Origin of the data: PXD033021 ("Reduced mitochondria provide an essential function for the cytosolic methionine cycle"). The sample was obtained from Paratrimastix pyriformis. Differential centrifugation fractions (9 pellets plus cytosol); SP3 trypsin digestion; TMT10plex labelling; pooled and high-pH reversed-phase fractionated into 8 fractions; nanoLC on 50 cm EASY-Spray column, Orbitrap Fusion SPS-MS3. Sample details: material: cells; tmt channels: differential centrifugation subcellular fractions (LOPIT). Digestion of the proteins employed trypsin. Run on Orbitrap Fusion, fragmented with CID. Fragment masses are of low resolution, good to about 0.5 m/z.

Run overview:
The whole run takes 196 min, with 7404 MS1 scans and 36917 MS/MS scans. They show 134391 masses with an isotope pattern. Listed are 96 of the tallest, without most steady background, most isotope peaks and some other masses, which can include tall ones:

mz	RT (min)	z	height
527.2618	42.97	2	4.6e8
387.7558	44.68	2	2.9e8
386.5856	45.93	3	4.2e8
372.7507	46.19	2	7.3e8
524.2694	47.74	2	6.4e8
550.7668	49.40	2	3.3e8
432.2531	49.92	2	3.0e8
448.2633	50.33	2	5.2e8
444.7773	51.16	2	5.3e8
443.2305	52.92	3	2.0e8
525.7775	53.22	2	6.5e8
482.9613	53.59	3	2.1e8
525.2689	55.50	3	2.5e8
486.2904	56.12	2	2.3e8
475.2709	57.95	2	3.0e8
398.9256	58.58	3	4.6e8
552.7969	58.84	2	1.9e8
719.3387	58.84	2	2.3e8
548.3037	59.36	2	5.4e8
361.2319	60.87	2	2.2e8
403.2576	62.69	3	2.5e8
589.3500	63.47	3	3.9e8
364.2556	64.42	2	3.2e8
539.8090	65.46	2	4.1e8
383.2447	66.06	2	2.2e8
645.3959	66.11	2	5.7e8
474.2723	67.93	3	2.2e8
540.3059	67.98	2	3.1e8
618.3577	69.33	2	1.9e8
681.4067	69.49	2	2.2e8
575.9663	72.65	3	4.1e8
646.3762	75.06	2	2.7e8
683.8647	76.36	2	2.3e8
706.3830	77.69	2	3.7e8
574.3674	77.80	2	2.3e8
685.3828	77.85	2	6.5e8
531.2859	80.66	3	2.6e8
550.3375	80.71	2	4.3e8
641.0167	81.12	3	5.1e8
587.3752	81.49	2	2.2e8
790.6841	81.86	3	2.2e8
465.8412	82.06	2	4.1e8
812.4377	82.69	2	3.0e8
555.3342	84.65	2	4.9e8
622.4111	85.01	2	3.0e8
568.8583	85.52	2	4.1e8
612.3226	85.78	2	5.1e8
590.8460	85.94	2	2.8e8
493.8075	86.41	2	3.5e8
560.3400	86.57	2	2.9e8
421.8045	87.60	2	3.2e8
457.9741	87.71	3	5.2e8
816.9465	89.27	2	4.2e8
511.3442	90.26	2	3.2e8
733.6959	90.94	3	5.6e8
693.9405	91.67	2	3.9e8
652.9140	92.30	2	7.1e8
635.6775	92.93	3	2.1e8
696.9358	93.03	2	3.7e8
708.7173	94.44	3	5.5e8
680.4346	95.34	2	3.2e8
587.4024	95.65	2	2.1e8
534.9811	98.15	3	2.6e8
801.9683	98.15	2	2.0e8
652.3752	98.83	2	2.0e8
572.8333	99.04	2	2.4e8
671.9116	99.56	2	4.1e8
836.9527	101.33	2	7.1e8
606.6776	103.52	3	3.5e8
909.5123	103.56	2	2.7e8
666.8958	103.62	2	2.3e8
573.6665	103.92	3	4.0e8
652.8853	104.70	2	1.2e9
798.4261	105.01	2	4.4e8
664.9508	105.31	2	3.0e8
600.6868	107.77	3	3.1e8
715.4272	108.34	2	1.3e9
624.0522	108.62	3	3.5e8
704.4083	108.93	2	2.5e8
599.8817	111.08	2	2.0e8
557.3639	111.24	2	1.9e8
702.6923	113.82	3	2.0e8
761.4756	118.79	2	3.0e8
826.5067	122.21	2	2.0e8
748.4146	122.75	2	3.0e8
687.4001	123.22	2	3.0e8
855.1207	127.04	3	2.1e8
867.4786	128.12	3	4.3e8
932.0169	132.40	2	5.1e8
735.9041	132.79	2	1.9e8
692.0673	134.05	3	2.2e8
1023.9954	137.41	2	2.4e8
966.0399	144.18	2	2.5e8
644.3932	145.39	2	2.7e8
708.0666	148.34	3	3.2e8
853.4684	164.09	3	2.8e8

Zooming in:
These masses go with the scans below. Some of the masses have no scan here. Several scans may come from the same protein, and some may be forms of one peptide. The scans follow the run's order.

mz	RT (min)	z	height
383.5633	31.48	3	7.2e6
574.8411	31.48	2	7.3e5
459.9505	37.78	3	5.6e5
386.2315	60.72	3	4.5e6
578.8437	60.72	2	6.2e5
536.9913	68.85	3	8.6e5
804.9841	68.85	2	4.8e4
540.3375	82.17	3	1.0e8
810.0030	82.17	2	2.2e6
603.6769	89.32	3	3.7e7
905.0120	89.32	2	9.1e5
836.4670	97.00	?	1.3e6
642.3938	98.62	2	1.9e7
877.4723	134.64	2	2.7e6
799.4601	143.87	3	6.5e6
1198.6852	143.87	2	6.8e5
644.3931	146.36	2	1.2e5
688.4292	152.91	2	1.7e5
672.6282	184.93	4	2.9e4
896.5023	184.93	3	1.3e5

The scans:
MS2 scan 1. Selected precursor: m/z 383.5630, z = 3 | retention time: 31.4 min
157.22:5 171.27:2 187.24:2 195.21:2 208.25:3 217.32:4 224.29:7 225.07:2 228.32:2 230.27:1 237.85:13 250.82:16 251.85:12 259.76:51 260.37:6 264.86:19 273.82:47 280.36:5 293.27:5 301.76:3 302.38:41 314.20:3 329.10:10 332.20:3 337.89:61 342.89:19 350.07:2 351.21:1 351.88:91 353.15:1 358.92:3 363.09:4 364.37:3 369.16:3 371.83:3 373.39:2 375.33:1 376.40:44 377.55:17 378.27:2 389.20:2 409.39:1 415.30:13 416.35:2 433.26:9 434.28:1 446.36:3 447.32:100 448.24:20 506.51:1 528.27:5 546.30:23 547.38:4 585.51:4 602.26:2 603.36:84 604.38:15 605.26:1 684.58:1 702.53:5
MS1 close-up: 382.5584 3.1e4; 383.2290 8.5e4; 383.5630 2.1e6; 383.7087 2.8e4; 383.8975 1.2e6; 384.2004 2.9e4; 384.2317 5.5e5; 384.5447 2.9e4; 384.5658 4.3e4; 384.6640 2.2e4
Rank 1: HGHTIGVAK[TMT6plex], 99%
Protein: 40S ribosomal protein S18 (PAPYR_10026, A0ABQ8U6V7)
Fragment matches: b4^2 217.32; y2^2 224.29; b5-18^2 264.86; b5^2 273.82; y4^2 or b6^2 302.38; b3-18 314.20; b3 332.20; y8^3 337.89; b7-18^2 342.89; b7^2 351.88; y5^2 358.92; y1 376.40; b4-18 415.30; b4-18 iso1 416.35; b4 433.26; b4 iso1 434.28; y2 447.32; y2 iso1 448.24; b5 or y3 546.30; y4 or b6 603.36; b7 702.53

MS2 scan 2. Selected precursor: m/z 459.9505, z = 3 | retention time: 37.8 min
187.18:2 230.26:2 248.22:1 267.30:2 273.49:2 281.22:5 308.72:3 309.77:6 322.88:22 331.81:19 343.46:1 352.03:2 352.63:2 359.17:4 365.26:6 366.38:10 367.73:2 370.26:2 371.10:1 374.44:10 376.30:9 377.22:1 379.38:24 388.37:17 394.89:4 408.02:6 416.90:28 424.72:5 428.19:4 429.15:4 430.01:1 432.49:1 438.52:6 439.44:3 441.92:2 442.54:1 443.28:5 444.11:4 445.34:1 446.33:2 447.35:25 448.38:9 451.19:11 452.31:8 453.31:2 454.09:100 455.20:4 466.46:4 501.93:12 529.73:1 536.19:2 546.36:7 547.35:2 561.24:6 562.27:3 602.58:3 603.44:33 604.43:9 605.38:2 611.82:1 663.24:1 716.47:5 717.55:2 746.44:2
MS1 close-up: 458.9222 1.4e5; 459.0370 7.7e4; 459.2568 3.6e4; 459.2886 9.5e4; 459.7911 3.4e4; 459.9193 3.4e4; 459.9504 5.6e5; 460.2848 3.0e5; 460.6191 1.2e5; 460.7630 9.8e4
Against scan 1, this peptide measures about 229.16 Da heavier. Shared peaks include that scan's y1 and y2. Shifted by that mass, divided by the ion's charge: that scan's b3 to 561.24, b4^2 to 331.81, b5^2 to 388.37, b7^2 to 466.46.
Rank 1: [TMT6plex]-HGHTIGVAK[TMT6plex], 99%
Protein: 40S ribosomal protein S18 (PAPYR_10026, A0ABQ8U6V7)
Fragment matches: b3^2 281.22; b4-18^2 322.88; b4^2 331.81; y1 376.30; y1 iso1 377.22; b5-18^2 379.38; b5^2 388.37; b6^2 416.90; y2 447.35; y2 iso1 448.38; prec-18^3 454.09; b7^2 466.46; b8^2 501.93; y3 546.36; y3 iso1 547.35; b3 561.24; b3 iso1 562.27; y4 603.44; y4 iso1 604.43; y5 716.47; y5 iso1 717.55

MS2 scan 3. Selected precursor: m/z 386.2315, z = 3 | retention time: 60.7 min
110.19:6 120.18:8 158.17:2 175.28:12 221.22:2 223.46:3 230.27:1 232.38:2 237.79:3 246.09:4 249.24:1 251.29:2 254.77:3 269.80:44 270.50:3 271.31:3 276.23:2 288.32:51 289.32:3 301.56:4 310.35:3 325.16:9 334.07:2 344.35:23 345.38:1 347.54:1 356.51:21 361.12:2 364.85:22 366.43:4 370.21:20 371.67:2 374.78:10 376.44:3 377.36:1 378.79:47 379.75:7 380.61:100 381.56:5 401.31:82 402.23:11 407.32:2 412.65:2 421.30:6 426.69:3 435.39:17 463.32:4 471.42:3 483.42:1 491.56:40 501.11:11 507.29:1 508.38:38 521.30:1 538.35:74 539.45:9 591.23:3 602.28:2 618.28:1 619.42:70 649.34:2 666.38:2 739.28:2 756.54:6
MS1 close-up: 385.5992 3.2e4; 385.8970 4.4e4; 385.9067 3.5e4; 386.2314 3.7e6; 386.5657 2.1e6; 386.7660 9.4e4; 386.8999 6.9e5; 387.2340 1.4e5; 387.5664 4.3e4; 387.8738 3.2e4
Rank 1: [TMT6plex]-NFQHILR, 99%
Protein: 40S ribosomal protein S18 (PAPYR_10026, A0ABQ8U6V7)
Fragment matches: immonium H 110.19; immonium F 120.18; y1 175.28; y4^2 269.80; y2 288.32; b1 344.35; b4^2 378.79; prec-18^3 380.61; y3 401.31; y3 iso1 402.23; b5^2 435.39; a2 463.32; b2 or b6^2 491.56; y4 538.35; y4 iso1 539.45; b3 619.42; b4 756.54

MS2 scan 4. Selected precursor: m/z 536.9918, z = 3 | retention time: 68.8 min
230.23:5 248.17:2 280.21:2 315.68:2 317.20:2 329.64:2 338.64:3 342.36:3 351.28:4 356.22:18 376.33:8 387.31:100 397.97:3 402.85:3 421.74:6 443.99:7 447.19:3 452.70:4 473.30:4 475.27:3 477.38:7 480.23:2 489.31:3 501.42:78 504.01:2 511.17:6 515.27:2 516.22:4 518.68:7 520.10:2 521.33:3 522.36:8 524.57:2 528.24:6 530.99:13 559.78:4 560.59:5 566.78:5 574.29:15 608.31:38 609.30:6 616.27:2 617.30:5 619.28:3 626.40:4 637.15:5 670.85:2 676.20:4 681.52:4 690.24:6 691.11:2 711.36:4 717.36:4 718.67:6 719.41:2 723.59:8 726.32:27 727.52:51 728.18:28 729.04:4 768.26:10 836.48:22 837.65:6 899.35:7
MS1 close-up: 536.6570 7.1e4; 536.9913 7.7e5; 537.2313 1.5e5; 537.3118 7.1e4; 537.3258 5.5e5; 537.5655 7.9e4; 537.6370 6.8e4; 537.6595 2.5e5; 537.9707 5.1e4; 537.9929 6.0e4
Rank 1: [TMT6plex]-K[TMT6plex]ADIDMTK[TMT6plex], 99%
Protein: 40S ribosomal protein S18 (PAPYR_10026, A0ABQ8U6V7)
Fragment matches: y1 376.33; b3^2 387.31; y2 477.38; b5^2 501.42; prec-18^3 530.99; y3 608.31; y3 iso1 609.30; y4 723.59; y5 836.48; y5 iso1 837.65

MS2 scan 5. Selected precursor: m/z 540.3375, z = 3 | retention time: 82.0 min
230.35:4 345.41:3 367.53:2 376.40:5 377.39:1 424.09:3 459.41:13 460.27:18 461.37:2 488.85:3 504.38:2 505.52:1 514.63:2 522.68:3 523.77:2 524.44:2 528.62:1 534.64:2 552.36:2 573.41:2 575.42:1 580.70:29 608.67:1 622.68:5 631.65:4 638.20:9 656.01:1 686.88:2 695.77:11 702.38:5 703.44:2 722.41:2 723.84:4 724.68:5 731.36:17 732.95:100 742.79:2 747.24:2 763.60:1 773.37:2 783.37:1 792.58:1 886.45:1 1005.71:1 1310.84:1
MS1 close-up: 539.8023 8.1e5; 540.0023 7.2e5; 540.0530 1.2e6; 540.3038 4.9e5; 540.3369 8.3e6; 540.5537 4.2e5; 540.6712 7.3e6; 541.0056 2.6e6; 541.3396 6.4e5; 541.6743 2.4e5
Rank 1: [TMT6plex]-DDLEALK[TMT6plex]K[TMT6plex], 99%
Protein: 40S ribosomal protein S18 (PAPYR_10026, A0ABQ8U6V7)
Fragment matches: b1 345.41; y1 376.40; y1 iso1 377.39; y3^2 424.09; y4^2 459.41; b2 460.27; b2 iso1 461.37; prec-18^3 534.64; y6^2 580.70; b7^2 622.68; y7^2 638.20; b4 702.38; b4 iso1 703.44

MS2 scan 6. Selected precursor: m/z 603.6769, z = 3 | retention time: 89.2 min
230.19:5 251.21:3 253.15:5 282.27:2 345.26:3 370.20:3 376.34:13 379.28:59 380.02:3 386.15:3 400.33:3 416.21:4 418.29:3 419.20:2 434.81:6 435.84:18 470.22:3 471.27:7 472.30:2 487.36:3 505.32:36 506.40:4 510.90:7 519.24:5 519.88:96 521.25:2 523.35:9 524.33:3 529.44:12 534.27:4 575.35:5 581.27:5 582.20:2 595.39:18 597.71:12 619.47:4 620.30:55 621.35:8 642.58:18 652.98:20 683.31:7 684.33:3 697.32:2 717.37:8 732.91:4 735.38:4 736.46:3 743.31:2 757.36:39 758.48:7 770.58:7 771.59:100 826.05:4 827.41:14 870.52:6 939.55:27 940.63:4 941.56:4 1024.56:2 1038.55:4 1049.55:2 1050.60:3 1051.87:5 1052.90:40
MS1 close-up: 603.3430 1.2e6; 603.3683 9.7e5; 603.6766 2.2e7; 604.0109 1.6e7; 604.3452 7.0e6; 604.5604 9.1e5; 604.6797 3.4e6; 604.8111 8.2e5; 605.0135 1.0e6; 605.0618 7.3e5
Rank 1: [TMT6plex]-DALLEPALHDEK[TMT6plex], 99%
Protein: Xaa-Pro dipeptidase (PAPYR_15, A0ABQ8V168)
Fragment matches: b1 345.26; y1 376.34; y4^2 379.28; b2 416.21; y5^2 435.84; y2-18 487.36; y2 505.32; y2 iso1 506.40; y7^2 519.88; b3 529.44; b9^2 595.39; prec-18^3 597.71; y3 620.30; y3 iso1 621.35; b4 642.58; b10^2 652.98; y4 757.36; y4 iso1 758.48; b5 771.59; y5 870.52; b7 939.55; b7 iso1 940.63; y7 1038.55; b8 1052.90

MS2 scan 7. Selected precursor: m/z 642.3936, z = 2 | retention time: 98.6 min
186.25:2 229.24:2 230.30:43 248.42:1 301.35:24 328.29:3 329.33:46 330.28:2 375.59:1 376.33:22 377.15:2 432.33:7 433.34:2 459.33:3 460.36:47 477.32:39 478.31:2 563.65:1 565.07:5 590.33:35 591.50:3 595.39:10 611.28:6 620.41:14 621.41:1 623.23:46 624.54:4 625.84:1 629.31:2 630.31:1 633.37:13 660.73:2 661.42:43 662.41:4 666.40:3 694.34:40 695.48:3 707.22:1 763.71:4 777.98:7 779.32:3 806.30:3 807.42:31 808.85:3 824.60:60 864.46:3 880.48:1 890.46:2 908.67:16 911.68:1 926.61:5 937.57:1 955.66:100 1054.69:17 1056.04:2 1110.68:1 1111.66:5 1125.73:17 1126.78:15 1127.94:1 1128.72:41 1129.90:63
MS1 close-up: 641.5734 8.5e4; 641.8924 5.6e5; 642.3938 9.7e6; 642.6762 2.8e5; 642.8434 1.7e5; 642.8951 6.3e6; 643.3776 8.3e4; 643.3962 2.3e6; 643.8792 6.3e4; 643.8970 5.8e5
Rank 1: [TMT6plex]-VMYALTK[TMT6plex], 99%
Protein: 40S ribosomal protein S18 (PAPYR_10026, A0ABQ8U6V7)
Fragment matches: a1 301.35; b1 329.33; y1 376.33; y1 iso1 377.15; a2 432.33; y2-18 459.33; b2 460.36; y2 477.32; y2 iso1 478.31; y3 590.33; y3 iso1 591.50; a3 595.39; b3 623.23; prec-18^2 633.37; y4 661.42; y4 iso1 662.41; a4 666.40; b4 694.34; b4 iso1 695.48; b5 807.42; y5 824.60; b6 908.67; y6 955.66

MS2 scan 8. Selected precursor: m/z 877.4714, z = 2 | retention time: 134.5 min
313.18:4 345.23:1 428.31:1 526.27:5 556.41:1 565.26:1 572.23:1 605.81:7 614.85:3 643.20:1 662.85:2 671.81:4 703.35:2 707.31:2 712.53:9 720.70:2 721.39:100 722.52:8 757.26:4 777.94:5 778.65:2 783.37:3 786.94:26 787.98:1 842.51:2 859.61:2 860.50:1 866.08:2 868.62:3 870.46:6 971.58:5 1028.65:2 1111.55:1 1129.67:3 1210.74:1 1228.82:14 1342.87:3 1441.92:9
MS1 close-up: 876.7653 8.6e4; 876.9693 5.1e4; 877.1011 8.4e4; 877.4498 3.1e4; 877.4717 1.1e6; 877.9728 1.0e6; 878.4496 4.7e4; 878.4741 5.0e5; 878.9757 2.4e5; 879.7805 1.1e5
Rank 1: [TMT6plex]-VVNTNITGTVNVMY, 99%
Protein: 40S ribosomal protein S18 (PAPYR_10026, A0ABQ8U6V7)
Fragment matches: y2 313.18; b2 428.31; y4 526.27; y7 783.37; a6 842.51; prec-18^2 868.62; b6 870.46; b7 971.58; b8 1028.65; b9 1129.67; b10-18 1210.74; b10 1228.82; b11 1342.87; b12 1441.92

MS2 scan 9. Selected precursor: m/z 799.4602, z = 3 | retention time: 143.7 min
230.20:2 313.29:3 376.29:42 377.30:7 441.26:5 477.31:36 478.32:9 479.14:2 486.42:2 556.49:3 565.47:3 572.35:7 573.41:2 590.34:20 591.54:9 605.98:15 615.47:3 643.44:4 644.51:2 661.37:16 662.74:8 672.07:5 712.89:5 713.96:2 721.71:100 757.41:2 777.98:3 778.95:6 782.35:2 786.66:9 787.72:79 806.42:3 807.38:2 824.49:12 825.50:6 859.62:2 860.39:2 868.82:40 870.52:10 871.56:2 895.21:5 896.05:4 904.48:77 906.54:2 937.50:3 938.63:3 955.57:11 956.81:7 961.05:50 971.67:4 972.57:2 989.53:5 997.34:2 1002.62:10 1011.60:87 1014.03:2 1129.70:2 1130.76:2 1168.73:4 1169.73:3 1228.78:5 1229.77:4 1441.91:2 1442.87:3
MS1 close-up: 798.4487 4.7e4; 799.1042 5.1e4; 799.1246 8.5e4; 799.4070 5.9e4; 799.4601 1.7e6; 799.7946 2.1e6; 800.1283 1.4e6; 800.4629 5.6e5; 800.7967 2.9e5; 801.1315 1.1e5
Relative to scan 8, the neutral mass is about 642.43 Da heavier. Shared peaks include that scan's b6, b7, b9, b10 and b12. Moved by the same mass: scan 8's y2 to 955.57 (y6 here), y4 to 1168.73 (y8 here).
Rank 1: [TMT6plex]-VVNTNITGTVNVMYALTK[TMT6plex], 99%
Protein: 40S ribosomal protein S18 (PAPYR_10026, A0ABQ8U6V7)
Fragment matches: y1 376.29; y1 iso1 377.30; y2 477.31; y2 iso1 478.32; b9-18^2 556.49; b9^2 565.47; y3-18 572.35; y3-18 iso1 573.41; y3 590.34; b10-18^2 605.98; y4 661.37; b11^2 672.07; b12^2 721.71; b5 757.41; b13-18^2 777.98; b13^2 786.66; y5-18 806.42; y5-18 iso1 807.38; y5 824.49; y5 iso1 825.50; b14-18^2 859.62; b14^2 868.82; b6 870.52; b6 iso1 871.56; b15^2 904.48; y6-18 937.50; y6 955.57; b7 971.67; b7 iso1 972.57; b9 1129.70; y8 1168.73; y8 iso1 1169.73; b10 1228.78; b10 iso1 1229.77; b12 1441.91

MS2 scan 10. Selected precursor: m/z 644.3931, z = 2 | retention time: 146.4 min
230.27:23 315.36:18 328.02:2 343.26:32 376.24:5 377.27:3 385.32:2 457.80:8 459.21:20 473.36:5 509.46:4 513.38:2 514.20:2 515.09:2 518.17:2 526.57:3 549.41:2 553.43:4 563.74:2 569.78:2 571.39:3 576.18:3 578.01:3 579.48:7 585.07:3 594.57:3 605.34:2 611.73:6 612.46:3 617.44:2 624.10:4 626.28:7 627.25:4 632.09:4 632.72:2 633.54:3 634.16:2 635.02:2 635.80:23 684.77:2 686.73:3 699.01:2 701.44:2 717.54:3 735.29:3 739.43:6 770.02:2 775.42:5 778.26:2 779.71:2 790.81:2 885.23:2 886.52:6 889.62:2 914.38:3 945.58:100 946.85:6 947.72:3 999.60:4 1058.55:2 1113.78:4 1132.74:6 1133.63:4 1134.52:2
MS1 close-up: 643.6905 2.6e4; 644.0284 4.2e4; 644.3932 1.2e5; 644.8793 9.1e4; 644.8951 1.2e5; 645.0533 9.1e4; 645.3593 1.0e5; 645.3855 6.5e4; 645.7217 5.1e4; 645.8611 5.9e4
Rank 1: [TMT6plex]-IPLWFLNR, 98%
Protein: 40S ribosomal protein S18 (PAPYR_10026, A0ABQ8U6V7)
Fragment matches: a1 315.36; b1 343.26; y3-17 385.32; y4 549.41; b3 553.43; b4 739.43; b5 886.52; y7 945.58; b6 999.60; b7 1113.78

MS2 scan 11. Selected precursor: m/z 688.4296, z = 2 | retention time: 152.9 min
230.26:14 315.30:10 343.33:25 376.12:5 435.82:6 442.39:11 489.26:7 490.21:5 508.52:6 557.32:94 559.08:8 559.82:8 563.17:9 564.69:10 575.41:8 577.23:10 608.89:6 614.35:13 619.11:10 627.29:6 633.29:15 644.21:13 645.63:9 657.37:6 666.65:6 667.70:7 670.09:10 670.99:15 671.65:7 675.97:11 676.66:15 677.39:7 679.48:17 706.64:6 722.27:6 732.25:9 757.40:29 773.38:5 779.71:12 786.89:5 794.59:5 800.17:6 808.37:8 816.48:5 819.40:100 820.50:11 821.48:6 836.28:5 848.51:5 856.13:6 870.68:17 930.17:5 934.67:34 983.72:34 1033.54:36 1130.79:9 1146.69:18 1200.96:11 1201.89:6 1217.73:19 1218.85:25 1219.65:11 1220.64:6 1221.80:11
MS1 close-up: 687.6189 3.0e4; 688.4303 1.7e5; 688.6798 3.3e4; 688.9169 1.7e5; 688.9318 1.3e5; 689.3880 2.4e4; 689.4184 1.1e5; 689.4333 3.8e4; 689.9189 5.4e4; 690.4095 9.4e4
Rank 1: [TMT6plex]-LVDSILLFAR, 99%
Protein: Uncharacterized protein (PAPYR_7843, A0ABQ8UC05)
Fragment matches: a1 315.30; b1 343.33; y3-17 376.12; b2 442.39; y4-17 489.26; b3 557.32; b4 644.21; prec-18^2 679.48; y6 732.25; b5 757.40; y7 819.40; y7 iso1 820.50; b6 870.68; y8 934.67; b7 983.72; y9 1033.54; b8 1130.79

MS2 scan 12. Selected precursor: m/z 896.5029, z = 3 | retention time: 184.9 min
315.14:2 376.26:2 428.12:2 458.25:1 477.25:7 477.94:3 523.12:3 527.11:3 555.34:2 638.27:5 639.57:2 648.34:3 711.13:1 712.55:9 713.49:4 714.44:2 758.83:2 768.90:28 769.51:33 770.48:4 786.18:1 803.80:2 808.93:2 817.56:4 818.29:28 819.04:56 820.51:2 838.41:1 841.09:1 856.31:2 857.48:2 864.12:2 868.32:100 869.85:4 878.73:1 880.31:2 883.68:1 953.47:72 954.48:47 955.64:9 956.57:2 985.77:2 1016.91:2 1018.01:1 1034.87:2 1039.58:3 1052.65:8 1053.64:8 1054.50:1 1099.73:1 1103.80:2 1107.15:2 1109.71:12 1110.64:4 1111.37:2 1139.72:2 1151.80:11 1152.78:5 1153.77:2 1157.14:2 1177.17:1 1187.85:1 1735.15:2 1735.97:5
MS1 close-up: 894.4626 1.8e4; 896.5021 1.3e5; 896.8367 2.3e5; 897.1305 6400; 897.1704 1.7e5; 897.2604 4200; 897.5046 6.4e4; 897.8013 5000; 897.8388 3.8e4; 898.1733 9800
Rank 1: [TMT6plex]-LQELPDLAWQIVVPSMDFK[TMT6plex], 99%
Protein: ADP-ribosylation factor 4 (PAPYR_323, A0ABQ8V0A8)
Fragment matches: y1 376.26; y6^2 477.25; y7^2 527.11; b9^2 648.34; b10^2 712.55; b11^2 768.90; y4 769.51; y4 iso1 770.48; b12^2 818.29; b13^2 868.32; y6 953.47; y6 iso1 954.48; y7 1052.65; b8 1109.71; b8 iso1 1110.64; y8 1151.80; y8 iso1 1152.78; b13 1735.15

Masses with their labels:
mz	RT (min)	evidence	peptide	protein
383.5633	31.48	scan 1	HGHTIGVAK[TMT6plex]	40S ribosomal protein S18 (A0ABQ8U6V7)
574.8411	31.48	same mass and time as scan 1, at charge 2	HGHTIGVAK[TMT6plex]	40S ribosomal protein S18 (A0ABQ8U6V7)
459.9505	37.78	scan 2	[TMT6plex]-HGHTIGVAK[TMT6plex]	40S ribosomal protein S18 (A0ABQ8U6V7)
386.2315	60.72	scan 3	[TMT6plex]-NFQHILR	40S ribosomal protein S18 (A0ABQ8U6V7)
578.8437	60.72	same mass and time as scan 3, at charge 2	[TMT6plex]-NFQHILR	40S ribosomal protein S18 (A0ABQ8U6V7)
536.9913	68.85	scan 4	[TMT6plex]-K[TMT6plex]ADIDMTK[TMT6plex]	40S ribosomal protein S18 (A0ABQ8U6V7)
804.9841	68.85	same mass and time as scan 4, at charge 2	[TMT6plex]-K[TMT6plex]ADIDMTK[TMT6plex]	40S ribosomal protein S18 (A0ABQ8U6V7)
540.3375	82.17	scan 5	[TMT6plex]-DDLEALK[TMT6plex]K[TMT6plex]	40S ribosomal protein S18 (A0ABQ8U6V7)
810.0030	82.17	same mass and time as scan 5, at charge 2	[TMT6plex]-DDLEALK[TMT6plex]K[TMT6plex]	40S ribosomal protein S18 (A0ABQ8U6V7)
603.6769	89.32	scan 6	[TMT6plex]-DALLEPALHDEK[TMT6plex]	Xaa-Pro dipeptidase (A0ABQ8V168)
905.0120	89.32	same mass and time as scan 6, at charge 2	[TMT6plex]-DALLEPALHDEK[TMT6plex]	Xaa-Pro dipeptidase (A0ABQ8V168)
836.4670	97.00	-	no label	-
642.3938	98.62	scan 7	[TMT6plex]-VMYALTK[TMT6plex]	40S ribosomal protein S18 (A0ABQ8U6V7)
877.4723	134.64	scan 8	[TMT6plex]-VVNTNITGTVNVMY	40S ribosomal protein S18 (A0ABQ8U6V7)
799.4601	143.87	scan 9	[TMT6plex]-VVNTNITGTVNVMYALTK[TMT6plex]	40S ribosomal protein S18 (A0ABQ8U6V7)
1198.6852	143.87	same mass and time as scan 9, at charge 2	[TMT6plex]-VVNTNITGTVNVMYALTK[TMT6plex]	40S ribosomal protein S18 (A0ABQ8U6V7)
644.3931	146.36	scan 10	[TMT6plex]-IPLWFLNR	40S ribosomal protein S18 (A0ABQ8U6V7)
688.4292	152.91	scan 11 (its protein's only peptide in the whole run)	[TMT6plex]-LVDSILLFAR	Uncharacterized protein (A0ABQ8UC05) (rests on one peptide)
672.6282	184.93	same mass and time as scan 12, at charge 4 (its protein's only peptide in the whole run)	[TMT6plex]-LQELPDLAWQIVVPSMDFK[TMT6plex]	ADP-ribosylation factor 4 (A0ABQ8V0A8) (rests on one peptide)
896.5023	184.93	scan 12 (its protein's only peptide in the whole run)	[TMT6plex]-LQELPDLAWQIVVPSMDFK[TMT6plex]	ADP-ribosylation factor 4 (A0ABQ8V0A8) (rests on one peptide)

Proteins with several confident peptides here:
- Scans 1, 2, 3, 4, 5, 7, 8, 9 and 10: 8 peptides of 40S ribosomal protein S18 (PAPYR_10026, A0ABQ8U6V7). These scans cover residues 64-88, 103-110, 135-142, 165-172 and 198-206 of its 215 residues.